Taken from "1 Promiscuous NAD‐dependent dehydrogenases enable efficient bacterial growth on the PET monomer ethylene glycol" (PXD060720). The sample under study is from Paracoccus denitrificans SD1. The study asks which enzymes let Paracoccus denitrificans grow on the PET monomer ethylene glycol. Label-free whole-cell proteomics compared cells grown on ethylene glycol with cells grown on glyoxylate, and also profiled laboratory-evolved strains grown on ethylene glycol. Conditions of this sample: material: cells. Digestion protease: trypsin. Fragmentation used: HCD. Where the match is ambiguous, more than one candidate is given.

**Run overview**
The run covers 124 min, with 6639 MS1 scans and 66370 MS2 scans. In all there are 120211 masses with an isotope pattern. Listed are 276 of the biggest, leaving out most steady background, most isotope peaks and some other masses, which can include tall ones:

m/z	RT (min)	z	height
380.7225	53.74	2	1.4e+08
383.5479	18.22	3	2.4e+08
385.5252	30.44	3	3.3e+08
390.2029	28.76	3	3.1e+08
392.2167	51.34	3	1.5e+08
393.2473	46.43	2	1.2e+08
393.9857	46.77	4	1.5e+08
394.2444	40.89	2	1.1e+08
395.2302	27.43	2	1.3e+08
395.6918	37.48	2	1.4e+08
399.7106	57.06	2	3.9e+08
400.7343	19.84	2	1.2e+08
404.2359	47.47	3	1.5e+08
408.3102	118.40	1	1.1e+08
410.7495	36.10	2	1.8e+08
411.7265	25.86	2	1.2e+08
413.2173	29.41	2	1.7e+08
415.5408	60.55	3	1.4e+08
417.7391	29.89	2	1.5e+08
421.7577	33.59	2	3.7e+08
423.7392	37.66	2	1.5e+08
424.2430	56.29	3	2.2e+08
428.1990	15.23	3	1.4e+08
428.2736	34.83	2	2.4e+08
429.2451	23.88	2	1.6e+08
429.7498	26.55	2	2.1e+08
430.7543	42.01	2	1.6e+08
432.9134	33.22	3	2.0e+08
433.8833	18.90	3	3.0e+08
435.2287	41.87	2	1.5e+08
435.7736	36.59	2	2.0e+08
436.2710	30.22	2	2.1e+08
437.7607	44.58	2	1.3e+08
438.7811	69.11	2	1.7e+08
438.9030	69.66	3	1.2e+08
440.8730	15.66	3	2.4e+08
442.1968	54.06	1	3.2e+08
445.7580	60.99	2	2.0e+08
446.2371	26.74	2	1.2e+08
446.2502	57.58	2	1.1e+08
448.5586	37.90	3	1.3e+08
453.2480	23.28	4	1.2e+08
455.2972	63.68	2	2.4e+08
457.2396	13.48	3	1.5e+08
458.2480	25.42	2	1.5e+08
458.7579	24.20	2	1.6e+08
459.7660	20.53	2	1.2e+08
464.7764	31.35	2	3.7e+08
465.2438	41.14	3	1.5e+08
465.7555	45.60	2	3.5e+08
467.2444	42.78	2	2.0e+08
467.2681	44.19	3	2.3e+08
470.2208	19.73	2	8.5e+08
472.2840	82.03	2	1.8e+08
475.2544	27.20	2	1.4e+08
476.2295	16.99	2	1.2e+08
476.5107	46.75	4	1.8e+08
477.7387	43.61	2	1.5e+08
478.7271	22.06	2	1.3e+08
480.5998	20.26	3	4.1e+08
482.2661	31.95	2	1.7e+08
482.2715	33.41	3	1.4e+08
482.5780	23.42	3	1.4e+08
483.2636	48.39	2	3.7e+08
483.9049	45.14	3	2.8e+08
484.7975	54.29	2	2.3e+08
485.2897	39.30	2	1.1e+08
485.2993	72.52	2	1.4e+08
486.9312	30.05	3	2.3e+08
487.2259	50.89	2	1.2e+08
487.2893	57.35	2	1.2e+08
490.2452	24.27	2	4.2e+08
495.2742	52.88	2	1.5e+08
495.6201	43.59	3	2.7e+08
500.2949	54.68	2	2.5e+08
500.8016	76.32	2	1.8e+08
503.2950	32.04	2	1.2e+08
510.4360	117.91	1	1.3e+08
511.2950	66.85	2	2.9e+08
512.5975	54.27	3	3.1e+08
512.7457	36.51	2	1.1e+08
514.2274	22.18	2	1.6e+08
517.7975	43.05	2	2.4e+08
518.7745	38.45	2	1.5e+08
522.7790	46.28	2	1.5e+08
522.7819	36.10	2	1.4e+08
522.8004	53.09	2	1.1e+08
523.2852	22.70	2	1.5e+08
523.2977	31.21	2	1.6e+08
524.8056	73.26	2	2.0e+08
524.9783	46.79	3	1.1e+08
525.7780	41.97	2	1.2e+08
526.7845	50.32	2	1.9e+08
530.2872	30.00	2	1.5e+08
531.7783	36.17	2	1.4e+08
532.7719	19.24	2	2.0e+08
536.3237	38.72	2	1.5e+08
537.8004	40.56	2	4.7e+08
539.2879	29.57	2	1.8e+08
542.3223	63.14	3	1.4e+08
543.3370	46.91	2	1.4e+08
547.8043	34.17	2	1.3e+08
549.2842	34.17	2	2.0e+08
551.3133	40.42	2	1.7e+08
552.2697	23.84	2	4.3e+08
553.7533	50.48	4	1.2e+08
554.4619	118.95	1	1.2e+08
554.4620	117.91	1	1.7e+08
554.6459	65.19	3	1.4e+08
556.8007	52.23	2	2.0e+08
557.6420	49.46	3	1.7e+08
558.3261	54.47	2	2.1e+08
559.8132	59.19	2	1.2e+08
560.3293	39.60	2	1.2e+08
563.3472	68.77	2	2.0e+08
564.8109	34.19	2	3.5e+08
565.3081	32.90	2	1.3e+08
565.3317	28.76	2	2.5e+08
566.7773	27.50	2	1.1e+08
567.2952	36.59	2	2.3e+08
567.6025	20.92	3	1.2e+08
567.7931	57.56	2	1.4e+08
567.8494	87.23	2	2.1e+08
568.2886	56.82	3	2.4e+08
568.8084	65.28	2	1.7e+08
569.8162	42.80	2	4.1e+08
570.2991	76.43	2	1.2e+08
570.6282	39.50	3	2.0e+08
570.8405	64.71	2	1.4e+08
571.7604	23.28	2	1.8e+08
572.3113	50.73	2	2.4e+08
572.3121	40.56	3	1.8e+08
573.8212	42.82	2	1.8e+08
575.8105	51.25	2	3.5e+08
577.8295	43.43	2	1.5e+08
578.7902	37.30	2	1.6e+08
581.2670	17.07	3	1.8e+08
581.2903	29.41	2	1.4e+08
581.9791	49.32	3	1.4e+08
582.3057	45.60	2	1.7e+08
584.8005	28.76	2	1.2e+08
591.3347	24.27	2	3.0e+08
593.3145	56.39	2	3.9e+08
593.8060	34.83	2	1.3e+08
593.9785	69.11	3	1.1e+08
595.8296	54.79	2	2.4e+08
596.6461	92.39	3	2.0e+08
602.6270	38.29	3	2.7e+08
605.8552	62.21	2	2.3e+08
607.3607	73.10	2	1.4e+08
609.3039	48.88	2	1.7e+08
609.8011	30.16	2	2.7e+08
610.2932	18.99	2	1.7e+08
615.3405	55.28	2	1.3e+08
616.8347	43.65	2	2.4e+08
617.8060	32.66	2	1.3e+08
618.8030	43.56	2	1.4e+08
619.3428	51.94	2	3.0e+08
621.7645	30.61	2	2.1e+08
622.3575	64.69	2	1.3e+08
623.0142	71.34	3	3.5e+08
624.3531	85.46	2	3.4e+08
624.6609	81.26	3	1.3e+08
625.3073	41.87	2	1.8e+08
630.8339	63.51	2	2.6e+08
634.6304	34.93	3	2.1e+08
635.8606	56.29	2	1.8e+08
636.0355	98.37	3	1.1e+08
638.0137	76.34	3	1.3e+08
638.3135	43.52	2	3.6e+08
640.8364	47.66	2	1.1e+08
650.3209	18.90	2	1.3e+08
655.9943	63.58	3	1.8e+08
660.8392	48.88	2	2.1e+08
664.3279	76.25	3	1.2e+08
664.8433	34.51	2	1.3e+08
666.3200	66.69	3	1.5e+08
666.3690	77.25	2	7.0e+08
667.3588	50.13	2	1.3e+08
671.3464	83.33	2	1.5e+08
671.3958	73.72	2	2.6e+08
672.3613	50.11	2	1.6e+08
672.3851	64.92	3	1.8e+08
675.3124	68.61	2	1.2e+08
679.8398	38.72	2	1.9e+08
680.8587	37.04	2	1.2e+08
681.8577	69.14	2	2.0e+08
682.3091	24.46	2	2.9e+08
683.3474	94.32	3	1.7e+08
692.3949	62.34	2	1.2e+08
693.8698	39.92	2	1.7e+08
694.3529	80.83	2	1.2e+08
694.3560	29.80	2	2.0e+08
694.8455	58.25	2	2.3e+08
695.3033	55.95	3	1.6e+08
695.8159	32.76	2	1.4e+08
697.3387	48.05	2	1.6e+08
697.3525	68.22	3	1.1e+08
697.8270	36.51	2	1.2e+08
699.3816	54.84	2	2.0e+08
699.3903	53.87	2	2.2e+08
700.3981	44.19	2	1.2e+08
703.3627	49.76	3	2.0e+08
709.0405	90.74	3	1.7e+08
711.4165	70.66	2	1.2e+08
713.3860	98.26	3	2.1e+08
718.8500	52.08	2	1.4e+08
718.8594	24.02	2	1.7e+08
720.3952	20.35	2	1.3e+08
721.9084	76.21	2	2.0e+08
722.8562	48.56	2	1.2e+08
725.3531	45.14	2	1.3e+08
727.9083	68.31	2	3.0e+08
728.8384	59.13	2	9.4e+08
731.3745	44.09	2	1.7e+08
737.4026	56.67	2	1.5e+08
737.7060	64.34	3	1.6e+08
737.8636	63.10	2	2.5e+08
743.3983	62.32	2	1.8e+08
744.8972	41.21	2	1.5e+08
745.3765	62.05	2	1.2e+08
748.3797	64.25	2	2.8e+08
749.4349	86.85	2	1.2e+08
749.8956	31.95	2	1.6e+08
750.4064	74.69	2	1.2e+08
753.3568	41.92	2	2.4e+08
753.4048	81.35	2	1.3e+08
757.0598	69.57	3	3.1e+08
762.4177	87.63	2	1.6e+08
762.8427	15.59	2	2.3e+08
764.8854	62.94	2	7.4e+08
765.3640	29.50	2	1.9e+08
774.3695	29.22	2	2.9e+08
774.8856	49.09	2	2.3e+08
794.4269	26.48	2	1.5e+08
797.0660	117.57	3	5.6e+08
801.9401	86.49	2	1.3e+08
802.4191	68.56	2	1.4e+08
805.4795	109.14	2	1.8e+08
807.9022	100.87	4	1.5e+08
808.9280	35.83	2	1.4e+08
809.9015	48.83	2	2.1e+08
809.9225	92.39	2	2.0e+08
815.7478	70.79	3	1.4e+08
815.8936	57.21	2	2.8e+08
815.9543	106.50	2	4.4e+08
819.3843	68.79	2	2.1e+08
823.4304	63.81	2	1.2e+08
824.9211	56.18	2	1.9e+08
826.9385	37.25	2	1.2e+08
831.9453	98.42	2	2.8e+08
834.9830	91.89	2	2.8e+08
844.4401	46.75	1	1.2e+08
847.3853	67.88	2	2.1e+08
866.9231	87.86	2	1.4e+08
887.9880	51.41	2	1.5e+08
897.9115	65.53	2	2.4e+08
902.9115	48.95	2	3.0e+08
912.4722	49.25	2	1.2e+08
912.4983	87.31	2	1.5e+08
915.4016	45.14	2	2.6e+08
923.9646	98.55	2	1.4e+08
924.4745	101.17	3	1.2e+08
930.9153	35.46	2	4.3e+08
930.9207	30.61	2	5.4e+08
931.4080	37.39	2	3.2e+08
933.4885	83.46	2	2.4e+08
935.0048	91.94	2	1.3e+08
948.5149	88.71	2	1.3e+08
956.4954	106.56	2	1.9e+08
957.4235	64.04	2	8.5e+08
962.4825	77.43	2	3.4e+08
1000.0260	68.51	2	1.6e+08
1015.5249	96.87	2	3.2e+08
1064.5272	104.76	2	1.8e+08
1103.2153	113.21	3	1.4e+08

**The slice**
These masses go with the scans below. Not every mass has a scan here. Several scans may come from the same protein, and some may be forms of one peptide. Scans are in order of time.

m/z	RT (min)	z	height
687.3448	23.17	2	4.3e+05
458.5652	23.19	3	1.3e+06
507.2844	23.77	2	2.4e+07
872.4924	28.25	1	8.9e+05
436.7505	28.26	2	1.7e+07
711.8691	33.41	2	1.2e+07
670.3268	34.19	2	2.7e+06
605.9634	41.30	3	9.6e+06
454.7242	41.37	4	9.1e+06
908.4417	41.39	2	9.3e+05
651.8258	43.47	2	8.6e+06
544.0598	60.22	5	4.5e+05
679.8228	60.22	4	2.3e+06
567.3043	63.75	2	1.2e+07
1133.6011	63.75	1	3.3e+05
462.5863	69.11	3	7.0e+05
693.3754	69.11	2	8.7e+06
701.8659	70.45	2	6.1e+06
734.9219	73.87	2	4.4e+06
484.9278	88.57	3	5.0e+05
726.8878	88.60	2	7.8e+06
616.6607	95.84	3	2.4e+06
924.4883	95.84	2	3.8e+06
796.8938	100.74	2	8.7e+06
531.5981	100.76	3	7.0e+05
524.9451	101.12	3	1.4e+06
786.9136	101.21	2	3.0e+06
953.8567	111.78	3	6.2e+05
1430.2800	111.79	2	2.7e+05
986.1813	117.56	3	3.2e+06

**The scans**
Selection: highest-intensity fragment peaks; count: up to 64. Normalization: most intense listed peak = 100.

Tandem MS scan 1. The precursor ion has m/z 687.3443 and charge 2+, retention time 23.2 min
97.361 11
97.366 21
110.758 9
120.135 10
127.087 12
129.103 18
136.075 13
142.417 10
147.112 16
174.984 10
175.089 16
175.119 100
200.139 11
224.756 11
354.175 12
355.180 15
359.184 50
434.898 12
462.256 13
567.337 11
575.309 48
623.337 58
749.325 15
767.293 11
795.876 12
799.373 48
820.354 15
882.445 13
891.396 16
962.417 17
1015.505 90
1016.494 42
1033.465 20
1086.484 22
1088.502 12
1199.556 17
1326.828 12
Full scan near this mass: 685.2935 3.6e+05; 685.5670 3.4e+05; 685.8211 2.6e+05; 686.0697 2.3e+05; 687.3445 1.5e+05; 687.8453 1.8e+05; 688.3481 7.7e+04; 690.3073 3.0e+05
Fragment assignments: y1 = 175.119 | y5 = 575.309 | y9 = 1015.505 | b3 = 359.184 | b7 = 799.373 | b10 = 1086.484 | b11 = 1199.556 | a2 = 175.089
Top candidate: AMRPVEDESAIR
Match confidence: 90%
Next best: -

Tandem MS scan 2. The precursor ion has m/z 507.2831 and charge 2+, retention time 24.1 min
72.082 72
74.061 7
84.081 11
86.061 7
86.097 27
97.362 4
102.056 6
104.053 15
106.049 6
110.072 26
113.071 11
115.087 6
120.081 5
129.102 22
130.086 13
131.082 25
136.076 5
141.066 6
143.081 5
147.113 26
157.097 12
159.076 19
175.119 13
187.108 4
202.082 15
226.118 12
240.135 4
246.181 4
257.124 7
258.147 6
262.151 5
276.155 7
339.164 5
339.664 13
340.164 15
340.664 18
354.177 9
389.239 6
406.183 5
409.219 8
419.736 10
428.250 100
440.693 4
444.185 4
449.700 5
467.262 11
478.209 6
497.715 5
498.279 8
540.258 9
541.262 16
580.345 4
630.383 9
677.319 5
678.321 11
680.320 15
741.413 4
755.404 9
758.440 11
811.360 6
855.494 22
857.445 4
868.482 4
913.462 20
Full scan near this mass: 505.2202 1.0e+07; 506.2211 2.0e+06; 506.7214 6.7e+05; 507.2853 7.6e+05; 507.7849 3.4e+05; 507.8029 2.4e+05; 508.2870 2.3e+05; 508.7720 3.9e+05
Fragment assignments: y1 = 147.113 | y2 = 276.155 | y3 = 389.239 | y5 = 630.383 | y6 = 758.440 | y7 = 855.494 | y7++ = 428.250 | b2 = 159.076 | y1-H2O = 129.102 | y1-NH3 = 130.086 | y2-H2O = 258.147 | y6-NH3 = 741.413 | y7-NH3++ = 419.736 | b2-H2O = 141.066 | a2 = 131.082 | parent-H2O++ = 498.279 | int. PQQ = 354.177 | int. PQQI = 467.262 | int. PQQII = 580.345 | immonium T = 74.061 | immonium K-NH3 = 84.081 | immonium L/I = 86.097 | immonium E = 102.056
Top candidate: GTPQQIIEK
Match confidence: 99%
Next best: -

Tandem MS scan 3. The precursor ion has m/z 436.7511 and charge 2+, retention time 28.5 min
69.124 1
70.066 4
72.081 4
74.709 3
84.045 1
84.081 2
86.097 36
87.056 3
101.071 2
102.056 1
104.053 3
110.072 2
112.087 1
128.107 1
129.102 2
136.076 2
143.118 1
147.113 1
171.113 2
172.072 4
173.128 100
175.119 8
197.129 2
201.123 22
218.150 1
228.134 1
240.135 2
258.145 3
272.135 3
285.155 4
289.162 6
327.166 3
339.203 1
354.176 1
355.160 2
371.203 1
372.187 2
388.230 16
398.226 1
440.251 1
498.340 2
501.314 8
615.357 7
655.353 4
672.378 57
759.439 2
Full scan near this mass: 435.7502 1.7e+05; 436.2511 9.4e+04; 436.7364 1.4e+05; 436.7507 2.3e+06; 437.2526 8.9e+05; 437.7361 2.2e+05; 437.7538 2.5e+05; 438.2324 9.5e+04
Fragment assignments: y1 = 175.119 | y2 = 289.162 | y3 = 388.230 | y4 = 501.314 | y5 = 615.357 | y6 = 672.378 | b2 = 201.123 | b3 = 258.145 | b4 = 372.187 | y2-NH3 = 272.135 | y3-NH3 = 371.203 | y6-NH3 = 655.353 | b3-H2O = 240.135 | b4-H2O = 354.176 | b4-NH3 = 355.160 | a2 = 173.128 | int. LG-CO = 143.118 | int. LG = 171.113 | int. GN = 172.072 | int. NI = 228.134 | int. LGN = 285.155 | immonium V = 72.081 | immonium L/I = 86.097 | immonium N = 87.056 | immonium R-NH3 = 112.087
Top candidate: SLGNIVNR
Match confidence: 99%
Next best: -

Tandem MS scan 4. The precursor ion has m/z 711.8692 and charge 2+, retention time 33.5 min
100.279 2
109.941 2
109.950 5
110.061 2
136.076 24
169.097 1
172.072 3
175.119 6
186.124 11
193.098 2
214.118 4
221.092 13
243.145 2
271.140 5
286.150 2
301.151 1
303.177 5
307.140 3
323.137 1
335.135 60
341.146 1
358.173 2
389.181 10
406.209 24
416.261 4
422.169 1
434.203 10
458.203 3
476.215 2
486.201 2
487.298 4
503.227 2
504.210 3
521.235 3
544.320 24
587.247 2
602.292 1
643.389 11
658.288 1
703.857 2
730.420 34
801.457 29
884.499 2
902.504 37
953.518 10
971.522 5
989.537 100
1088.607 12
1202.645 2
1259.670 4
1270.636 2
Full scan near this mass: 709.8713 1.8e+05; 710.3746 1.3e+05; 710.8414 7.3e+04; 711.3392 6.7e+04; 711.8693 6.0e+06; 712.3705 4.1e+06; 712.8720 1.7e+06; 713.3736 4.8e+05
Fragment assignments: y1 = 175.119 | y2 = 303.177 | y3 = 416.261 | y4 = 487.298 | y5 = 544.320 | y6 = 643.389 | y7 = 730.420 | y8 = 801.457 | y9 = 902.504 | y10 = 989.537 | y11 = 1088.607 | y12 = 1202.645 | y13 = 1259.670 | b2 = 221.092 | b3 = 335.135 | b4 = 434.203 | b5 = 521.235 | y2-NH3 = 286.150 | y9-H2O = 884.499 | y10-H2O = 971.522 | b5-H2O = 503.227 | b5-NH3 = 504.210 | a2 = 193.098 | a3 = 307.140 | a4 = 406.209 | int. GN = 172.072 | int. NV-CO = 186.124 | int. NV = 214.118 | int. GNV = 271.140 | int. NVS = 301.151 | int. GNVS = 358.173 | immonium Y = 136.076
Top candidate: YGNVSTASVGAIQR
Match confidence: 99%
Next best: -

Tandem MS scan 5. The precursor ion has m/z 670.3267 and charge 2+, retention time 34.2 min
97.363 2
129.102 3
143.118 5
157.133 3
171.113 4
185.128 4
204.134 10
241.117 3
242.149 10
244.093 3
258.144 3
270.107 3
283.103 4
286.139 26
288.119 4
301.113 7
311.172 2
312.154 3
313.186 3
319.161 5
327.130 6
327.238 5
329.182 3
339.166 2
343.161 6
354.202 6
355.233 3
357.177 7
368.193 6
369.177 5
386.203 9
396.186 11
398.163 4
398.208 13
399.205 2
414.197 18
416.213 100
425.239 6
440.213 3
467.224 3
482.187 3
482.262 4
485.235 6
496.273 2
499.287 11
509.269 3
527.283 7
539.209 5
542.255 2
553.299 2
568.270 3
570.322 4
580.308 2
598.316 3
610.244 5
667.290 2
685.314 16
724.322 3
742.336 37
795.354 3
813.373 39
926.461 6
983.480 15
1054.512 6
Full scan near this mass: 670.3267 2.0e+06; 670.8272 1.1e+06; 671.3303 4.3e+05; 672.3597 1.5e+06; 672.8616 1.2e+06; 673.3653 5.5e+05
Fragment assignments: y2 = 204.134 | y3 = 319.161 | y4 = 416.213 | y7 = 685.314 | y7++ = 343.161 | y8 = 742.336 | y9 = 813.373 | y10 = 926.461 | y11 = 983.480 | y12 = 1054.512 | b3 = 286.139 | b4 = 357.177 | b5 = 414.197 | b6 = 527.283 | b7 = 598.316 | y1-H2O = 129.102 | y8-H2O = 724.322 | b4-H2O = 339.166 | b5-H2O = 396.186 | b6-H2O = 509.269 | b7-H2O = 580.308 | a3 = 258.144 | a4 = 329.182 | a5 = 386.203 | a6 = 499.287 | a7 = 570.322 | int. GI-CO = 143.118 | int. LA-CO = 157.133 | int. GI = 171.113 | int. LA = 185.128 | int. LAG = 242.149 | int. PGD = 270.107 | int. AGIA = 313.186 | int. GPGD = 327.130 | int. LAGI = 355.233 | int. PGDPN[+0.9840] = 482.187 | int. PGDPN[+0.9840]G = 539.209
Top candidate: GDLAGIAGPGDPN[+0.9840]GK
Match confidence: 98%
Next best: -

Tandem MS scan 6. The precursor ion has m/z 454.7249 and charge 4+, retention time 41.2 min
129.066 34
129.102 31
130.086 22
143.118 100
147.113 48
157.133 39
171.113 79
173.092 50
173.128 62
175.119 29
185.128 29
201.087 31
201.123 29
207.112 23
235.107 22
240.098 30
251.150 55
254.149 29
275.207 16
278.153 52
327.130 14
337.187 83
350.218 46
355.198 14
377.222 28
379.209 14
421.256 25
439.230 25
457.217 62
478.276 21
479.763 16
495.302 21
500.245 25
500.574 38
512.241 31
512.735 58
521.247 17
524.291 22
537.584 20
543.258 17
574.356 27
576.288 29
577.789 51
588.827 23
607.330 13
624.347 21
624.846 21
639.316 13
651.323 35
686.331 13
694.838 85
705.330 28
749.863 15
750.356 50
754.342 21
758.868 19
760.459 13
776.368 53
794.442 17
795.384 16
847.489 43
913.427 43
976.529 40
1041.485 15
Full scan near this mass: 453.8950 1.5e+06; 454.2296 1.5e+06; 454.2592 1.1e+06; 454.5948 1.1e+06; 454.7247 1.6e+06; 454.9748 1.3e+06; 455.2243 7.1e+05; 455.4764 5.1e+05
Fragment assignments: y1 = 175.119 | y3 = 439.230 | y4 = 576.288 | y5 = 705.330 | y6 = 776.368 | y7 = 913.427 | y7++ = 457.217 | y8 = 1041.485 | y8++ = 521.247 | y9++ = 577.789 | y10++ = 651.323 | y11++ = 694.838 | y12++ = 758.868 | b2 = 171.113 | y8-NH3++ = 512.735 | y11-NH3++ = 686.331 | y12-H2O++ = 749.863 | y12-NH3++ = 750.356 | a2 = 143.118 | int. LQH = 379.209
Top candidate: VAEQSFLQHAEHYTR
Match confidence: 99%
Next best: -
Another precursor seems to contribute: LHVAGQDDFVMK [z=3] - y1 = 147.113 | b2 = 251.150 | y2 = 278.153 | b3 = 350.218 | y3 = 377.222 | b4 = 421.256 | b5 = 478.276 | y4 = 524.291 | y5 = 639.316 | y6 = 754.342

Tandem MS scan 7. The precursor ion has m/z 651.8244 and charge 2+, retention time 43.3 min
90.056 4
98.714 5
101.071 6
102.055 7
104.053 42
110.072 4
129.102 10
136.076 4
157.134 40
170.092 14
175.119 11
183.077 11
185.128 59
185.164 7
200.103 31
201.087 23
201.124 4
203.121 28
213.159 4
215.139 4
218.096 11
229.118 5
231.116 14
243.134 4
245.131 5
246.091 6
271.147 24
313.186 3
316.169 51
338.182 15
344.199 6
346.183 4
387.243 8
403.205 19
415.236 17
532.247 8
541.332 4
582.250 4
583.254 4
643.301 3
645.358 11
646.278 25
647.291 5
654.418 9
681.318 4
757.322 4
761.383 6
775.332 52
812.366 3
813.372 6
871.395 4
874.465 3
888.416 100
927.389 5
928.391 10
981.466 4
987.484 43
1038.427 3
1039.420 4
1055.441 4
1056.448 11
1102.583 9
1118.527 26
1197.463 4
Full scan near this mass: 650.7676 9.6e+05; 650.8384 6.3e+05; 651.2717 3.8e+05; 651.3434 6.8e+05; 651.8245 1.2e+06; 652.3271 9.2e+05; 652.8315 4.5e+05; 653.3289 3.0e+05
Fragment assignments: y1 = 175.119 | y3 = 346.183 | y4 = 403.205 | y5 = 532.247 | y7 = 775.332 | y8 = 888.416 | y9 = 987.484 | y10 = 1118.527 | b2 = 185.128 | b3 = 316.169 | b4 = 415.236 | y7-H2O = 757.322 | y8-NH3 = 871.395 | a2 = 157.134 | a4 = 387.243 | int. VL-CO = 185.164 | int. MV-CO = 203.121 | int. VL = 213.159 | int. LE-CO = 215.139 | int. MV = 231.116 | int. LE = 243.134 | int. LM = 245.131 | int. LMV = 344.199 | immonium E = 102.055 | immonium M = 104.053
Top candidate: ALMVLENEGGNR
Match confidence: 99%
Next best: -
Another precursor seems to contribute: NMQDMVEDYR [z=2] - b2 = 246.091 | y2 = 338.182 | y4 = 582.250 | y5 = 681.318 | y6 = 812.366 | y7 = 927.389 | y8 = 1055.441

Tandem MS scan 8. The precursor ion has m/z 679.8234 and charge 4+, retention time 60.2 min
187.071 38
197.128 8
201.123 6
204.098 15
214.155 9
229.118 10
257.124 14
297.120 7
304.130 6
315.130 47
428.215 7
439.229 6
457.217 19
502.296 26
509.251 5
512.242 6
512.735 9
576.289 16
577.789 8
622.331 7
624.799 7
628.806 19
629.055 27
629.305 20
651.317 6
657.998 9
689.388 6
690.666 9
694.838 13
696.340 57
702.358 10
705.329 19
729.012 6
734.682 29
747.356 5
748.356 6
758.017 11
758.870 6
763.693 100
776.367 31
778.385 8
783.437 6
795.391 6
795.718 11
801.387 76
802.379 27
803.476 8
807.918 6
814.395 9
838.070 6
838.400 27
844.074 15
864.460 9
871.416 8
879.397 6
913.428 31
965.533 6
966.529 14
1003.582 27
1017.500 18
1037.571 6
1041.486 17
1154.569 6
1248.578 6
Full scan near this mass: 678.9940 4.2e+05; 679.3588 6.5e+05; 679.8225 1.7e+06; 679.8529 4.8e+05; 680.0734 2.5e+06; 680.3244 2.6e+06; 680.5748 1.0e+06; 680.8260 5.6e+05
Compared with scan 6, this peptide measures about 900.39 Da heavier. Shared peaks include that scan's y6, y7, y7++, y8, y9++, y10++, y11++ and y12++.
Fragment assignments: y3 = 439.229 | y4 = 576.289 | y5 = 705.329 | y6 = 776.367 | y7 = 913.428 | y7++ = 457.217 | y8 = 1041.486 | y9 = 1154.569 | y9++ = 577.789 | y10++ = 651.317 | y11++ = 694.838 | y12++ = 758.870 | y16+++ = 657.998 | y17+++ = 696.340 | y18+++ = 734.682 | y19+++ = 763.693 | y20+++ = 801.387 | y21+++ = 844.074 | b2 = 187.071 | b3 = 315.130 | b4 = 428.215 | b15++ = 838.400 | y8-H2O++ = 512.242 | y8-NH3++ = 512.735 | b3-H2O = 297.120 | int. LS = 201.123
Top candidate: DAQLSN[+0.9840]DRVAEQSFLQHAEHYTR
Match confidence: 90%
Next best: -

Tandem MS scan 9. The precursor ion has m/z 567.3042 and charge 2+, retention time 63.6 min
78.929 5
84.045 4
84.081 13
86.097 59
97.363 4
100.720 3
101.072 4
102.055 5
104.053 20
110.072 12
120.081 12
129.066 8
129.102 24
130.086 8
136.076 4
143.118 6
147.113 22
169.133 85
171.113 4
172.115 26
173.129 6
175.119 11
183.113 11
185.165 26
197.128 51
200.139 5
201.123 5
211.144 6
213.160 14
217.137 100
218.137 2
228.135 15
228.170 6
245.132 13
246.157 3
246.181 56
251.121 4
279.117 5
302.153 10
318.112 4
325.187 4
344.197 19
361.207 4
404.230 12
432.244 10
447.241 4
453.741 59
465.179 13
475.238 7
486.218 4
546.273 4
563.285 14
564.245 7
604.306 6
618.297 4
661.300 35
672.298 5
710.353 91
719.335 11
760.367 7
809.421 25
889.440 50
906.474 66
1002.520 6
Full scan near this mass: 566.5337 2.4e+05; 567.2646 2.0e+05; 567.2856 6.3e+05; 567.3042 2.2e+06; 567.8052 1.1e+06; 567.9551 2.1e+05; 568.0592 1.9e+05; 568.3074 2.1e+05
Fragment assignments: y1 = 147.113 | y2 = 246.181 | y3 = 361.207 | y4 = 432.244 | y5 = 563.285 | y6 = 710.353 | y7 = 809.421 | y8 = 906.474 | y8++ = 453.741 | b2 = 129.066 | b3 = 228.135 | b4 = 325.187 | y1-H2O = 129.102 | y1-NH3 = 130.086 | y2-H2O = 228.170 | y8-NH3 = 889.440 | a2 = 101.072 | a3 = 200.139 | int. VP-CO = 169.133 | int. VP = 197.128 | int. FM-CO = 251.121 | int. FM = 279.117 | int. MAD = 318.112 | int. PVF = 344.197 | int. FMAD = 465.179 | int. PVFM = 475.238 | int. PVFMA = 546.273 | int. PVFMAD = 661.300 | immonium K-NH3 = 84.081 | immonium M = 104.053 | immonium F = 120.081
Top candidate: AGVPVFMADVK
Match confidence: 99%
Next best: -
Another precursor seems to contribute: MIGLDAEWAK [z=2] - b2 = 245.132 | b3 = 302.153 | y3 = 404.230 | y5 = 604.306 | y6 = 719.335 | y9 = 1002.520

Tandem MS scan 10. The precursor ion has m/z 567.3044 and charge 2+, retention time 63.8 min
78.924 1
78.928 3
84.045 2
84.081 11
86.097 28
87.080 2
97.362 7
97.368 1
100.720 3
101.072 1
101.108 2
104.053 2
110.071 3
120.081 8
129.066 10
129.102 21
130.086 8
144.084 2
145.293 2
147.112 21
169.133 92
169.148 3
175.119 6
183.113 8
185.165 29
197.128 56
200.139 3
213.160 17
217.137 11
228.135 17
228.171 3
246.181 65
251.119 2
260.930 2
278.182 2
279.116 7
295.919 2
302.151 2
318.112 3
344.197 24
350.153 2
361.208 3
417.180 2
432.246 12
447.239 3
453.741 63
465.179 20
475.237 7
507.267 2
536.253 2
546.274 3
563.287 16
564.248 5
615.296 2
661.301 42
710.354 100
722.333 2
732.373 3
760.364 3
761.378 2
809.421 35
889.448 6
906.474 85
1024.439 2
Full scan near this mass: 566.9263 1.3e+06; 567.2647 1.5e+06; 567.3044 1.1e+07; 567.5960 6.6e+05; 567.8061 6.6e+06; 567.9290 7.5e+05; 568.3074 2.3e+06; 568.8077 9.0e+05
The same precursor as scan 9 and at about the same time. Shared peaks include scan 9's y2, y3, y4, y5, y6, y7, y8 and y8++.
Fragment assignments: y1 = 147.112 | y2 = 246.181 | y3 = 361.208 | y4 = 432.246 | y5 = 563.287 | y6 = 710.354 | y7 = 809.421 | y8 = 906.474 | y8++ = 453.741 | b2 = 129.066 | b3 = 228.135 | y1-H2O = 129.102 | y1-NH3 = 130.086 | y2-H2O = 228.171 | y8-NH3 = 889.448 | a2 = 101.072 | a3 = 200.139 | int. VP-CO = 169.133 | int. VP = 197.128 | int. FM-CO = 251.119 | int. FM = 279.116 | int. MAD = 318.112 | int. PVF = 344.197 | int. FMA = 350.153 | int. MADV = 417.180 | int. FMAD = 465.179 | int. PVFM = 475.237 | int. PVFMA = 546.274 | int. PVFMAD = 661.301 | immonium K-NH3 = 84.081 | immonium K = 101.108 | immonium M = 104.053 | immonium F = 120.081
Top candidate: AGVPVFMADVK
Match confidence: 99%
Next best: -

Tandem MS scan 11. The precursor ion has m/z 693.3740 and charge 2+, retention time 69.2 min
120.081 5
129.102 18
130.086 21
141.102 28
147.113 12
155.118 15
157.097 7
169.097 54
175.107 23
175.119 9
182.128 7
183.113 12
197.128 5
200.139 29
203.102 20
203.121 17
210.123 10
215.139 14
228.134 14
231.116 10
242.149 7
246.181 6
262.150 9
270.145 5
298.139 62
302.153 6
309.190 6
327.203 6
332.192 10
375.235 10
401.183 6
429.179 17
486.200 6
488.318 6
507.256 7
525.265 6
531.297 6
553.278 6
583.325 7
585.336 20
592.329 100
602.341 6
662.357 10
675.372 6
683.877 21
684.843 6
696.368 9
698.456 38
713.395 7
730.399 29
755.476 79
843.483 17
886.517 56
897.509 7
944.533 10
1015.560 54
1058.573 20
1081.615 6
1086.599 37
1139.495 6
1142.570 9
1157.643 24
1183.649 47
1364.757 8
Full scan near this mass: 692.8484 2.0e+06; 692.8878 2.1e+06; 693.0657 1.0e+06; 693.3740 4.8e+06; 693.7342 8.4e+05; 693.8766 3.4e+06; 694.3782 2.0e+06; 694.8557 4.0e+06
Fragment assignments: y1 = 175.119 | y2 = 262.150 | y3 = 375.235 | y4 = 488.318 | y6 = 698.456 | y7 = 755.476 | y8 = 886.517 | y9 = 1015.560 | y10 = 1086.599 | y11 = 1183.649 | y11++ = 592.329 | b2 = 203.102 | y11-H2O++ = 583.325 | a2 = 175.107 | int. PA-CO = 141.102 | int. PA = 169.097 | int. TPA = 270.145 | int. PAE = 298.139 | int. PAEM = 429.179 | int. PAEMG = 486.200
Top candidate: TTPAEMGPLLLSR
Match confidence: 99%
Next best: -

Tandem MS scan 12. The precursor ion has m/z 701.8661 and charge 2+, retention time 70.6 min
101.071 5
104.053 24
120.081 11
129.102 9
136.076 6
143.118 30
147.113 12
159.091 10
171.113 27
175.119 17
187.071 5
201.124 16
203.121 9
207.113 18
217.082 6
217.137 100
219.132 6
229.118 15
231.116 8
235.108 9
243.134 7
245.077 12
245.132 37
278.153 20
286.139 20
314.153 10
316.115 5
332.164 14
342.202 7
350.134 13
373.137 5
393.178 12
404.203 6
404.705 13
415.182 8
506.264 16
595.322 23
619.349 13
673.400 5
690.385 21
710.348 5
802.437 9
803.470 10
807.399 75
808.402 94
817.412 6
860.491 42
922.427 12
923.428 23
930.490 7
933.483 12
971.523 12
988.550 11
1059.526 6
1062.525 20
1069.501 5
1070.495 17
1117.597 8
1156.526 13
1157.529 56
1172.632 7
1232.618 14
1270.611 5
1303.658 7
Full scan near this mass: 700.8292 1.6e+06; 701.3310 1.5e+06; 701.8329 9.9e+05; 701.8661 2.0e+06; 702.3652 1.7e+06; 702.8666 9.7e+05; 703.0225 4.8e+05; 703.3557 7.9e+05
Fragment assignments: y1 = 147.113 | y2 = 278.153 | y3 = 393.178 | y4 = 506.264 | y5 = 619.349 | y6 = 690.385 | y7 = 803.470 | y8 = 860.491 | y9 = 988.550 | y10 = 1117.597 | y11 = 1232.618 | y12 = 1303.658 | b2 = 171.113 | b3 = 286.139 | b4 = 415.182 | y1-H2O = 129.102 | y9-NH3 = 971.523 | a2 = 143.118 | int. ADE = 316.115 | int. LLD = 342.202 | int. DEQ = 373.137 | immonium Q = 101.071 | immonium M = 104.053
Top candidate: VADEQGLALLDMK
Match confidence: 99%
Next best: -
Another precursor seems to contribute: MLSFDPDGYSLR [z=2] - y1 = 175.119 | b2 = 245.132 | b3 = 332.164 | y5 = 595.322 | y6 = 710.348 | y7 = 807.399 | y8 = 922.427 | y9 = 1069.501 | y10 = 1156.526

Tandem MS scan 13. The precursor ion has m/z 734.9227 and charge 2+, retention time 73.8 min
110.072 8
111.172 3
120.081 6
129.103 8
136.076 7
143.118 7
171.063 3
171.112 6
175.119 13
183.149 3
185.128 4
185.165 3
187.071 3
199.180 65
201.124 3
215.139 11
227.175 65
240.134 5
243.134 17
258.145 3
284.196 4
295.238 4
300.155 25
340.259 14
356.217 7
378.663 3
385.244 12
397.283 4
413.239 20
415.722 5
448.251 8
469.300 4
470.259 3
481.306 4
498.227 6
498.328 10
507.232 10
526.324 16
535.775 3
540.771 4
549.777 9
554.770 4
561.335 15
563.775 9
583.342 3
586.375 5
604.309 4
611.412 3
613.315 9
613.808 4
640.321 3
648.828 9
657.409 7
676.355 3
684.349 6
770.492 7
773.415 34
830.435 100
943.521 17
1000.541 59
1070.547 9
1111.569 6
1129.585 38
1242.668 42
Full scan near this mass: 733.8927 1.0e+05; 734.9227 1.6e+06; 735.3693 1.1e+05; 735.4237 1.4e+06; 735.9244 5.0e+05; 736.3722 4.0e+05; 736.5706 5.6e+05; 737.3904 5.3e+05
Fragment assignments: y1 = 175.119 | y4 = 448.251 | y5 = 561.335 | y7 = 773.415 | y8 = 830.435 | y8++ = 415.722 | y9 = 943.521 | y10 = 1000.541 | y11 = 1129.585 | y12 = 1242.668 | b2 = 227.175 | b3 = 340.259 | b4 = 469.300 | b5 = 526.324 | y11-H2O = 1111.569 | a2 = 199.180 | a5 = 498.328 | int. GI-CO = 143.118 | int. GI = 171.112 | int. EG = 187.071 | int. IS = 201.124 | int. LE-CO = 215.139 | int. LE = 243.134 | int. LEG = 300.155 | int. ILE = 356.217 | int. ILEG = 413.239
Top candidate: IILEGIGPDISSVR
Match confidence: 99%
Next best: -

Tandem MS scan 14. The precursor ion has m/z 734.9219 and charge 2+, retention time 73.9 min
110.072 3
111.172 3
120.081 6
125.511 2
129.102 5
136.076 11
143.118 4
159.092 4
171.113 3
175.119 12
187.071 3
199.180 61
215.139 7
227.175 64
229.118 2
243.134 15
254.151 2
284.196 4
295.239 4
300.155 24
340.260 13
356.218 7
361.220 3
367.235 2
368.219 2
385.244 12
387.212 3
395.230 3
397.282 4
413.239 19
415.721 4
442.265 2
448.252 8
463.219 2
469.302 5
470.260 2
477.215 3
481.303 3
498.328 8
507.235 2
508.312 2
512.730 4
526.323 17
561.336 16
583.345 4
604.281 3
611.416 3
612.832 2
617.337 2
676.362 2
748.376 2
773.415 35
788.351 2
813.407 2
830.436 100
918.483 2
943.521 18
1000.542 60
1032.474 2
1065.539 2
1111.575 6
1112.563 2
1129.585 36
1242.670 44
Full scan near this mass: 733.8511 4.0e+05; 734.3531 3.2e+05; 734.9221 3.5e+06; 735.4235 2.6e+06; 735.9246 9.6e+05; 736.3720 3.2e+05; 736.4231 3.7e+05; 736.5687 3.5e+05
Same precursor as scan 13 and at about the same time. Shared peaks include that scan's y5, y7, y8, y8++, y9, y10, y11 and y12.
Fragment assignments: y1 = 175.119 | y3 = 361.220 | y4 = 448.252 | y5 = 561.336 | y6 = 676.362 | y7 = 773.415 | y7++ = 387.212 | y8 = 830.436 | y8++ = 415.721 | y9 = 943.521 | y10 = 1000.542 | y11 = 1129.585 | y12 = 1242.670 | b2 = 227.175 | b3 = 340.260 | b4 = 469.302 | b5 = 526.323 | y8-NH3 = 813.407 | y11-H2O = 1111.575 | y11-NH3 = 1112.563 | y12-H2O++ = 612.832 | b5-H2O = 508.312 | a2 = 199.180 | a5 = 498.328 | int. GI-CO = 143.118 | int. GI = 171.113 | int. EG = 187.071 | int. LE-CO = 215.139 | int. DI = 229.118 | int. LE = 243.134 | int. LEG = 300.155 | int. ILE = 356.218 | int. ILEG = 413.239
Top candidate: IILEGIGPDISSVR
Match confidence: 99%
Next best: -

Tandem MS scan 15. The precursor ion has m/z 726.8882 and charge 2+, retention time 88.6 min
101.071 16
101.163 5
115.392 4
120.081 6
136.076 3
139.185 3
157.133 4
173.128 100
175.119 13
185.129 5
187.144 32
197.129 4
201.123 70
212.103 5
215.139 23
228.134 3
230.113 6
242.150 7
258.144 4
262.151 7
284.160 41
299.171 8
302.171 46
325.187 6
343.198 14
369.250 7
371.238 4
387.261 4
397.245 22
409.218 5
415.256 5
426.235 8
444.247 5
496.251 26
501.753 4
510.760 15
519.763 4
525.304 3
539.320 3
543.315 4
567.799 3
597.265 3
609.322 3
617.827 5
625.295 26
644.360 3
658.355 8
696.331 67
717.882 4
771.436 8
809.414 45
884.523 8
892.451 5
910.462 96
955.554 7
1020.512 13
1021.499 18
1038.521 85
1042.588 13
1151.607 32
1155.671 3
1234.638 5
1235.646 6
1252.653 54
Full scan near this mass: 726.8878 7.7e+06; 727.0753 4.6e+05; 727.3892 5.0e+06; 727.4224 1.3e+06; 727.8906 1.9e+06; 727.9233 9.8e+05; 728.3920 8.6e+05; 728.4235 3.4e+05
Fragment assignments: y1 = 175.119 | y2 = 262.151 | y3 = 409.218 | y4 = 496.251 | y5 = 625.295 | y6 = 696.331 | y7 = 809.414 | y8 = 910.462 | y9 = 1038.521 | y9++ = 519.763 | y10 = 1151.607 | y11 = 1252.653 | b2 = 201.123 | b3 = 302.171 | b4 = 415.256 | b5 = 543.315 | b6 = 644.360 | y8-H2O = 892.451 | y9-H2O = 1020.512 | y9-NH3 = 1021.499 | y9-H2O++ = 510.760 | y10-NH3++ = 567.799 | y11-H2O = 1234.638 | y11-H2O++ = 617.827 | b3-H2O = 284.160 | b4-H2O = 397.245 | b5-H2O = 525.304 | a2 = 173.128 | a4 = 387.261 | parent-H2O++ = 717.882 | int. LA-CO = 157.133 | int. LA = 185.129 | int. TL-CO = 187.144 | int. TL-H2O = 197.129 | int. QT-H2O = 212.103 | int. TL = 215.139 | int. QT = 230.113 | int. LQ = 242.150 | int. TLQ-H2O = 325.187 | int. TLQ = 343.198 | int. TLQT = 444.247 | immonium Q = 101.071 | immonium F = 120.081 | y11-H2O iso1 = 1235.646
Top candidate: TVTLQTLAESFSR
Match confidence: 99%
Next best: -

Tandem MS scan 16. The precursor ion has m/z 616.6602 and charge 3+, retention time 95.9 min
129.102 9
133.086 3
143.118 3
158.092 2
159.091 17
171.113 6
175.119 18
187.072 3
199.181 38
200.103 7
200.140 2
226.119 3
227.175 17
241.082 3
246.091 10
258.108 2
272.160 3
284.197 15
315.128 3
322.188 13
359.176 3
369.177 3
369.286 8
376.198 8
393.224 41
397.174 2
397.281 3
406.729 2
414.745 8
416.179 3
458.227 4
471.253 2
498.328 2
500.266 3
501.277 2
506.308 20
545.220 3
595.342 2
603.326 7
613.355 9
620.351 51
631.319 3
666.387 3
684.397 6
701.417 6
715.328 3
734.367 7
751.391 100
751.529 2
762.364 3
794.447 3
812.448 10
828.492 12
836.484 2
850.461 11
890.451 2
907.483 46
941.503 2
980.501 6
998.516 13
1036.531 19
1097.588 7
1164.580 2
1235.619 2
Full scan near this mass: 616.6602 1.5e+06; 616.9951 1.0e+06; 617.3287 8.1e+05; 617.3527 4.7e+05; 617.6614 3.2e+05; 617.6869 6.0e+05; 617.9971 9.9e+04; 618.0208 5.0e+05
Fragment assignments: y1 = 175.119 | y2 = 322.188 | y3 = 393.224 | y4 = 506.308 | y5 = 620.351 | y6 = 751.391 | y6++ = 376.198 | y7 = 850.461 | y8 = 907.483 | y9 = 1036.531 | y10 = 1164.580 | y11 = 1235.619 | b2 = 227.175 | b3 = 284.197 | b4 = 397.281 | b5 = 498.328 | b6 = 613.355 | b7 = 684.397 | b8 = 812.448 | b9 = 941.503 | b10 = 998.516 | b11 = 1097.588 | y1-NH3 = 158.092 | y5-NH3 = 603.326 | y6-NH3 = 734.367 | y8-NH3 = 890.451 | b6-H2O = 595.342 | b7-H2O = 666.387 | b8-H2O = 794.447 | b10-H2O = 980.501 | a2 = 199.181 | a4 = 369.286 | int. LG-CO = 143.118 | int. LG = 171.113 | int. DA = 187.072 | int. AQ = 200.103 | int. MN = 246.091 | int. QE = 258.108 | int. GLT = 272.160 | int. DAQ = 315.128 | int. MNI = 359.176 | int. TDAQ = 416.179
Top candidate: LLGLTDAQEGVMNIAFR
Match confidence: 99%
Next best: -

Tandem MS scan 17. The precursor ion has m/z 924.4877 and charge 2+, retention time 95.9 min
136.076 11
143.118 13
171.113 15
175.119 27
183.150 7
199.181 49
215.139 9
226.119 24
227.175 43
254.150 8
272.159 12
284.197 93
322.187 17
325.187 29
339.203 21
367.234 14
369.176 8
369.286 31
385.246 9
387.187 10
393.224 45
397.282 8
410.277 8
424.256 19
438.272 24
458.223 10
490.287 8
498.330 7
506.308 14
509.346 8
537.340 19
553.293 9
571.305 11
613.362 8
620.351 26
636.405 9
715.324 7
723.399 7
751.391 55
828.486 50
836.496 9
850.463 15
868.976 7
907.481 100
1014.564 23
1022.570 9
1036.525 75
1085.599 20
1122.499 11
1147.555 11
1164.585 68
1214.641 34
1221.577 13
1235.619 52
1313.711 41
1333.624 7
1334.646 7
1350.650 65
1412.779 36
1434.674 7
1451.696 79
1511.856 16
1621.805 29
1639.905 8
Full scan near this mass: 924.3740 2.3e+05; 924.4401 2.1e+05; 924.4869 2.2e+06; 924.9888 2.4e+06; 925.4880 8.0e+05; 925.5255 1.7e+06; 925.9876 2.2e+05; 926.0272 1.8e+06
The same neutral mass as scan 16, in a different charge state and at about the same time. Shared peaks include scan 16's y4, y5, y6, y7, y8, y9, y10 and y11.
Fragment assignments: y1 = 175.119 | y2 = 322.187 | y3 = 393.224 | y4 = 506.308 | y5 = 620.351 | y6 = 751.391 | y7 = 850.463 | y8 = 907.481 | y9 = 1036.525 | y10 = 1164.585 | y11 = 1235.619 | y12 = 1350.650 | y13 = 1451.696 | y15 = 1621.805 | b2 = 227.175 | b3 = 284.197 | b4 = 397.282 | b5 = 498.330 | y10-NH3 = 1147.555 | y12-NH3 = 1333.624 | y13-NH3 = 1434.674 | a2 = 199.181 | a4 = 369.286 | int. LG-CO = 143.118 | int. LG = 171.113 | int. LT = 215.139 | int. GLT-H2O = 254.150 | int. GLT = 272.159 | int. LGLT = 385.246 | int. GLTD = 387.187
Top candidate: LLGLTDAQEGVMNIAFR
Match confidence: 99%
Next best: -

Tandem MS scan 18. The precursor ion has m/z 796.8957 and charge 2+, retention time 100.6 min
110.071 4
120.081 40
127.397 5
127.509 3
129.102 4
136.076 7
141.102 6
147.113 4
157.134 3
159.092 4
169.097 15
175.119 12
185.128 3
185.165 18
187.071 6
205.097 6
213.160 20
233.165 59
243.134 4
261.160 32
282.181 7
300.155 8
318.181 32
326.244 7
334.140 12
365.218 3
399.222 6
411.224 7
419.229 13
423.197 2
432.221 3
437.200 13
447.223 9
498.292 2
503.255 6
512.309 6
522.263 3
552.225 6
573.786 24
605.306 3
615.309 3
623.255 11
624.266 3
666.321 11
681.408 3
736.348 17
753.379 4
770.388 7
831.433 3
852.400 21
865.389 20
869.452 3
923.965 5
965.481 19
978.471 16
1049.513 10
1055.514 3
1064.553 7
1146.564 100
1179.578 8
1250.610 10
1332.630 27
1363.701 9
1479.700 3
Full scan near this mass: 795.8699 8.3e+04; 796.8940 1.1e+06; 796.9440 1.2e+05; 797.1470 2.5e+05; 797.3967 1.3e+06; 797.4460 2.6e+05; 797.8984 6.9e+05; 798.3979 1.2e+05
Fragment assignments: y1 = 175.119 | y3 = 437.200 | y4 = 552.225 | y6 = 736.348 | y7 = 865.389 | y8 = 978.471 | y9 = 1049.513 | y10 = 1146.564 | y10++ = 573.786 | y12 = 1332.630 | y13 = 1479.700 | b2 = 261.160 | b3 = 318.181 | b4 = 447.223 | b6 = 615.309 | a2 = 233.165 | a4 = 419.229 | int. PA-CO = 141.102 | int. AL-CO = 157.134 | int. PA = 169.097 | int. AL = 185.128 | int. GE = 187.071 | int. FG = 205.097 | int. LE = 243.134 | int. PAL = 282.181 | int. LAD = 300.155 | int. FGE = 334.140 | int. EPAL = 411.224 | immonium F = 120.081
Top candidate: LFGEPALELADMMR
Match confidence: 99%
Next best: -

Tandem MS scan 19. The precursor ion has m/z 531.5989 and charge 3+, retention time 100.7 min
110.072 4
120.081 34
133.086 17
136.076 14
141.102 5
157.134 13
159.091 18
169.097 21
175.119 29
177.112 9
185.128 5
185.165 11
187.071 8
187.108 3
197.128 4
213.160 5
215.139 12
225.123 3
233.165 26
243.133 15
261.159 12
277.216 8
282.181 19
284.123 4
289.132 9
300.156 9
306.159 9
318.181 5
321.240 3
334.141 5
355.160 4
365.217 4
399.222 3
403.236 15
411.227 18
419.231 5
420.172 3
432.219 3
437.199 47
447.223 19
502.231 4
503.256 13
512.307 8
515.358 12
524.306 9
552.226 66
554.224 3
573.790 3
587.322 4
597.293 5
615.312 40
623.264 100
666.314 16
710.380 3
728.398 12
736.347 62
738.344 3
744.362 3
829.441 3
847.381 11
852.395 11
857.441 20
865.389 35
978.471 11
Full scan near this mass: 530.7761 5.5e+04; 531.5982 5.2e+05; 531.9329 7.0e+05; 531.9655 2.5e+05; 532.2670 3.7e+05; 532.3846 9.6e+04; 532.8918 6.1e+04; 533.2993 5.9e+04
The same neutral mass as scan 18, at another charge and at about the same time. Shared peaks include scan 18's b6, y1, y3, y4, y6, y7, y8 and y10++.
Fragment assignments: y1 = 175.119 | y2 = 306.159 | y3 = 437.199 | y4 = 552.226 | y5 = 623.264 | y6 = 736.347 | y7 = 865.389 | y8 = 978.471 | y10++ = 573.790 | b2 = 261.159 | b3 = 318.181 | b4 = 447.223 | b6 = 615.312 | b7 = 728.398 | b8 = 857.441 | y2-NH3 = 289.132 | y3-NH3 = 420.172 | y7-H2O = 847.381 | b7-H2O = 710.380 | a2 = 233.165 | a4 = 419.231 | a8 = 829.441 | int. PA-CO = 141.102 | int. AL-CO = 157.134 | int. PA = 169.097 | int. AL = 185.128 | int. GE = 187.071 | int. LE-CO = 215.139 | int. LE-H2O = 225.123 | int. LE = 243.133 | int. PAL = 282.181 | int. GEP = 284.123 | int. LAD = 300.156 | int. FGE = 334.141 | int. GEPA = 355.160 | int. PALEL = 524.306 | immonium F = 120.081
Top candidate: LFGEPALELADMMR
Match confidence: 99%
Next best: -

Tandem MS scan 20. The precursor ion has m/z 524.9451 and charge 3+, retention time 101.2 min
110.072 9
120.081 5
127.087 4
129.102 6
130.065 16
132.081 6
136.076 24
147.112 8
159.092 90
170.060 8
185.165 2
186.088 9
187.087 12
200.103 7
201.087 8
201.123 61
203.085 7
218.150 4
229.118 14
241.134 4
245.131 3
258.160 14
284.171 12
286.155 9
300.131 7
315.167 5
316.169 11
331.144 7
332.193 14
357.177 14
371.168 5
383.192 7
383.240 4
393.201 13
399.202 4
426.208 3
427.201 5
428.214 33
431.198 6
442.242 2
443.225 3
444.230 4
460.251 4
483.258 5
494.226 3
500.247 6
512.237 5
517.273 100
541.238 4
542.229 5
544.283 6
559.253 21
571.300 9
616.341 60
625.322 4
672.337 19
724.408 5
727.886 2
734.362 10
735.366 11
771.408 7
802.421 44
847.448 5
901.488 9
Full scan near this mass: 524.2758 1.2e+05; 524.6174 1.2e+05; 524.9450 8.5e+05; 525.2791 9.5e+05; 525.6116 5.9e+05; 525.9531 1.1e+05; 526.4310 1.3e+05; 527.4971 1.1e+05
Fragment assignments: y1 = 147.112 | y2 = 218.150 | y3 = 332.193 | y4 = 460.251 | y5 = 517.273 | y6 = 616.341 | y7 = 802.421 | y8 = 901.488 | b2 = 229.118 | b3 = 357.177 | b4 = 428.214 | b5 = 559.253 | b6 = 672.337 | b7 = 771.408 | y1-H2O = 129.102 | y3-NH3 = 315.167 | y4-H2O = 442.242 | y4-NH3 = 443.225 | y5-NH3 = 500.247 | y7-NH3++ = 393.201 | b5-NH3 = 542.229 | a2 = 201.123 | int. GQ = 186.088 | int. QA = 200.103 | int. AM = 203.085 | int. ML = 245.131 | int. VW-CO = 258.160 | int. VW = 286.155 | int. GQN = 300.131 | int. AML = 316.169 | int. QAM = 331.144 | int. GQNA = 371.168 | int. VGQN = 399.202 | int. LQAM = 444.230 | immonium W = 159.092
Top candidate: DLQAMLVWVGQNAK
Match confidence: 99%
Next best: -

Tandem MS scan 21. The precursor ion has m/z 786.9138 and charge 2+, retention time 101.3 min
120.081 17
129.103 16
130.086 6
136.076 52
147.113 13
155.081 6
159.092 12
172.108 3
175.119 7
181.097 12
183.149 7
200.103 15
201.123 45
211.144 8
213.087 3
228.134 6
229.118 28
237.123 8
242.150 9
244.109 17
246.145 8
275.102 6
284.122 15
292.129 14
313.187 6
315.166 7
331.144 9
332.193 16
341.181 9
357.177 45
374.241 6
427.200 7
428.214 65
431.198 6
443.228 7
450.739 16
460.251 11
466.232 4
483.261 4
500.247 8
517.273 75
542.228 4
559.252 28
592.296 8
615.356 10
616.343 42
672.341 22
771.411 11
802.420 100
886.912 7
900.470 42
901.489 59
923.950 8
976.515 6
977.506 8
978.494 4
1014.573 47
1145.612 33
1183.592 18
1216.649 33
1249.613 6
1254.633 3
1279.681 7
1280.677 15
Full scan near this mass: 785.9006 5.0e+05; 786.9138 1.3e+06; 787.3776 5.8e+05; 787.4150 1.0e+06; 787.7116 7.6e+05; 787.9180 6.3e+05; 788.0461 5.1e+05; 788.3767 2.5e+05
Same neutral mass as scan 20, at another charge and at about the same time. Recurring here: that scan's b7, y1, y3, y4, y5, y6, y7 and y8.
Fragment assignments: y1 = 147.113 | y3 = 332.193 | y4 = 460.251 | y5 = 517.273 | y6 = 616.343 | y7 = 802.420 | y8 = 901.489 | y9 = 1014.573 | y10 = 1145.612 | y11 = 1216.649 | b2 = 229.118 | b3 = 357.177 | b4 = 428.214 | b5 = 559.252 | b6 = 672.341 | b7 = 771.411 | y1-H2O = 129.103 | y1-NH3 = 130.086 | y3-NH3 = 315.166 | y4-NH3 = 443.228 | y5-NH3 = 500.247 | b5-NH3 = 542.228 | a2 = 201.123 | int. QA-CO = 172.108 | int. QA = 200.103 | int. LQ = 242.150 | int. LQA = 313.187 | int. QAM = 331.144 | immonium W = 159.092
Top candidate: DLQAMLVWVGQNAK
Match confidence: 99%
Next best: -

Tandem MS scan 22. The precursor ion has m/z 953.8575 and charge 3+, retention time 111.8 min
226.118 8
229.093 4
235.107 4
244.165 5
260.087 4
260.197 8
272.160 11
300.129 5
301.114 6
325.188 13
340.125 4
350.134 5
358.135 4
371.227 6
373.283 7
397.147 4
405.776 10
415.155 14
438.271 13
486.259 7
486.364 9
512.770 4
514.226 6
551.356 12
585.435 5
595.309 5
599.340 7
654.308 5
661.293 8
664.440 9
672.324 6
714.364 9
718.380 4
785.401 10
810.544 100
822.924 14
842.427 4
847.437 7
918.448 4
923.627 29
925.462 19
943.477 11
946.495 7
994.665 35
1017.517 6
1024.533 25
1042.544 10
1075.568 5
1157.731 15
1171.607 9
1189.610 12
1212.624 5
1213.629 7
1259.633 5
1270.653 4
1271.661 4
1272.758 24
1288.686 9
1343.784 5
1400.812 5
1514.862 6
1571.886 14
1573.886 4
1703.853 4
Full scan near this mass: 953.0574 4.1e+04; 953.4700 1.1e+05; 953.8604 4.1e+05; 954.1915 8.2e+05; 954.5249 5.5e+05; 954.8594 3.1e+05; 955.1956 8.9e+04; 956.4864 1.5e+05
Fragment assignments: y2 = 260.197 | y3 = 373.283 | y4 = 486.364 | y5 = 585.435 | y7 = 810.544 | y7++ = 405.776 | y8 = 923.627 | y9 = 994.665 | y10 = 1157.731 | y11 = 1272.758 | y12 = 1343.784 | y13 = 1400.812 | y15 = 1514.862 | y16 = 1571.886 | b3 = 272.160 | b4 = 371.227 | b5 = 486.259 | b6 = 599.340 | b7 = 714.364 | b8 = 785.401 | b9 = 842.427 | b10 = 943.477 | b11 = 1042.544 | b12 = 1189.610 | b13 = 1288.686 | b10-H2O = 925.462 | b11-H2O = 1024.533 | b12-H2O = 1171.607 | b13-H2O = 1270.653 | a3 = 244.165 | int. PQ = 226.118 | int. GGGG = 229.093 | int. YA = 235.107 | int. GGAD = 301.114 | int. PQV = 325.188 | int. ADY = 350.134 | int. LPQV = 438.271 | int. PQVLL = 551.356 | int. PQVLLL = 664.440 | b13-H2O iso1 = 1271.661
Top candidate: TGIVDLDAGTVFVGGGGADYALPQVLLLK
Match confidence: 99%
Next best: -

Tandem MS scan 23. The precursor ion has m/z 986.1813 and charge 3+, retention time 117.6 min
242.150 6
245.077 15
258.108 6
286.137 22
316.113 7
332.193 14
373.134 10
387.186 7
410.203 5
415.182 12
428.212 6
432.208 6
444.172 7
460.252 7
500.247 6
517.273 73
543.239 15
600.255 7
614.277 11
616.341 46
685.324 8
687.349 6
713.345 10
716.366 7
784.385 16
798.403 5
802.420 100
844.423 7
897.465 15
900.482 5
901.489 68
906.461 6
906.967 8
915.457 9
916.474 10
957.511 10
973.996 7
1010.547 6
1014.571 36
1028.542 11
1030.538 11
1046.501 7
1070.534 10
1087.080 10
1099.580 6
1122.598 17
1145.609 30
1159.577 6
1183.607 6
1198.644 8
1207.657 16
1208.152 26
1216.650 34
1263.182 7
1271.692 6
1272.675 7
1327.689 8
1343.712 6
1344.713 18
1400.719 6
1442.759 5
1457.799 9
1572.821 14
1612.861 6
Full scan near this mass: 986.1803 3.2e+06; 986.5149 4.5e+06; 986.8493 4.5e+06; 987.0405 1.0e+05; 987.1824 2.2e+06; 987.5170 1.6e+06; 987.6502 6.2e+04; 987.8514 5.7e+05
Relative to scan 20, this peptide measures about 1383.71 Da heavier. Recurring here: that scan's y3, y4, y5, y6, y7 and y8.
Fragment assignments: y3 = 332.193 | y4 = 460.252 | y5 = 517.273 | y6 = 616.341 | y7 = 802.420 | y8 = 901.489 | y9 = 1014.571 | y10 = 1145.609 | y11 = 1216.650 | y12 = 1344.713 | y13 = 1457.799 | y14 = 1572.821 | y16++ = 916.474 | y17++ = 973.996 | y18++ = 1030.538 | y19++ = 1087.080 | y20++ = 1122.598 | y22++ = 1207.657 | y23++ = 1271.692 | b3 = 286.137 | b4 = 415.182 | b5 = 543.239 | b6 = 600.255 | b7 = 713.345 | b8 = 784.385 | b9 = 897.465 | b10 = 1010.547 | b17++ = 906.461 | y5-NH3 = 500.247 | y12-NH3 = 1327.689 | y22-H2O++ = 1198.644 | y23-NH3++ = 1263.182 | b15-NH3++ = 798.403 | a4 = 387.186 | int. LQ = 242.150 | int. DE = 245.077 | int. EQ = 258.108 | int. ADE = 316.113 | int. DEQ = 373.134 | int. EQGL = 428.212 | int. ADEQ = 444.172 | b17++ iso1 = 906.967 | y22++ iso1 = 1208.152
Top candidate: VADEQGLALLDMKDLQAMLVWVGQNAK
Match confidence: 99%
Next best: -

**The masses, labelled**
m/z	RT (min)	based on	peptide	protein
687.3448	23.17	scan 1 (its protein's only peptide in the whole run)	AMRPVEDESAIR	Pimeloyl-CoA biosynthesis protein BioC (A1B9I7) (rests on one peptide)
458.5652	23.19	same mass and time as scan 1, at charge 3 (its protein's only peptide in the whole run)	AMRPVEDESAIR	Pimeloyl-CoA biosynthesis protein BioC (A1B9I7) (rests on one peptide)
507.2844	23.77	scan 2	GTPQQIIEK	DUF4167 domain-containing protein (A1B0G3)
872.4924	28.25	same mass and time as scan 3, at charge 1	SLGNIVNR	DUF4167 domain-containing protein (A1B0G3)
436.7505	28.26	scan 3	SLGNIVNR	DUF4167 domain-containing protein (A1B0G3)
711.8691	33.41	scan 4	YGNVSTASVGAIQR	Helicase HerA-like C-terminal domain-containing protein (A1B1T7)
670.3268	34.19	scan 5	GDLAGIAGPGDPN[+0.9840]GK	Helicase HerA-like C-terminal domain-containing protein (A1B1T7)
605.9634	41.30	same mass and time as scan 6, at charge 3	VAEQSFLQHAEHYTR	DUF4167 domain-containing protein (A1B0G3)
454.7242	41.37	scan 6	VAEQSFLQHAEHYTR	DUF4167 domain-containing protein (A1B0G3)
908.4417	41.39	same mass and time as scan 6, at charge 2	VAEQSFLQHAEHYTR	DUF4167 domain-containing protein (A1B0G3)
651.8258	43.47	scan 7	ALMVLENEGGNR	Helicase HerA-like C-terminal domain-containing protein (A1B1T7)
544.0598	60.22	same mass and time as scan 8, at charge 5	DAQLSN[+0.9840]DRVAEQSFLQHAEHYTR	DUF4167 domain-containing protein (A1B0G3)
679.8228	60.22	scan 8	DAQLSN[+0.9840]DRVAEQSFLQHAEHYTR	DUF4167 domain-containing protein (A1B0G3)
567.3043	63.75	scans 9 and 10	AGVPVFMADVK	Helicase HerA-like C-terminal domain-containing protein (A1B1T7)
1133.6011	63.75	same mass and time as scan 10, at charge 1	AGVPVFMADVK	Helicase HerA-like C-terminal domain-containing protein (A1B1T7)
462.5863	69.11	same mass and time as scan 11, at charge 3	TTPAEMGPLLLSR	Helicase HerA-like C-terminal domain-containing protein (A1B1T7)
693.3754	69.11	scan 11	TTPAEMGPLLLSR	Helicase HerA-like C-terminal domain-containing protein (A1B1T7)
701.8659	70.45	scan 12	VADEQGLALLDMK	Helicase HerA-like C-terminal domain-containing protein (A1B1T7)
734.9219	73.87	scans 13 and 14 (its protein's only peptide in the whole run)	IILEGIGPDISSVR	Uncharacterized protein (A1B822) (rests on one peptide)
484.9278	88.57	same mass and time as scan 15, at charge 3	TVTLQTLAESFSR	Helicase HerA-like C-terminal domain-containing protein (A1B1T7)
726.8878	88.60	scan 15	TVTLQTLAESFSR	Helicase HerA-like C-terminal domain-containing protein (A1B1T7)
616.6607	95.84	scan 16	LLGLTDAQEGVMNIAFR	Helicase HerA-like C-terminal domain-containing protein (A1B1T7)
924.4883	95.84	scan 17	LLGLTDAQEGVMNIAFR	Helicase HerA-like C-terminal domain-containing protein (A1B1T7)
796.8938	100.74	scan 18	LFGEPALELADMMR	Helicase HerA-like C-terminal domain-containing protein (A1B1T7)
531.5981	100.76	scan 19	LFGEPALELADMMR	Helicase HerA-like C-terminal domain-containing protein (A1B1T7)
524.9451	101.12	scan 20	DLQAMLVWVGQNAK	Helicase HerA-like C-terminal domain-containing protein (A1B1T7)
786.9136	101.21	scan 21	DLQAMLVWVGQNAK	Helicase HerA-like C-terminal domain-containing protein (A1B1T7)
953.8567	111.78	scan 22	TGIVDLDAGTVFVGGGGADYALPQVLLLK	Helicase HerA-like C-terminal domain-containing protein (A1B1T7)
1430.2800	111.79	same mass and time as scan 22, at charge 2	TGIVDLDAGTVFVGGGGADYALPQVLLLK	Helicase HerA-like C-terminal domain-containing protein (A1B1T7)
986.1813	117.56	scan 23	VADEQGLALLDMKDLQAMLVWVGQNAK	Helicase HerA-like C-terminal domain-containing protein (A1B1T7)

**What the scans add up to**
- Scans 2, 3, 6 and 8: 4 peptides of DUF4167 domain-containing protein (Pden_0896, A1B0G3). These scans cover residues 17-24, 37-45 and 52-74 of its 262 residues.
- Scans 4, 5, 7, 9, 10, 11, 12, 15, 16, 17, 18, 19, 20, 21, 22 and 23: 12 peptides of Helicase HerA-like C-terminal domain-containing protein (Pden_1380, A1B1T7). These scans cover residues 2-30, 47-85, 123-179 and 185-224 of its 524 residues.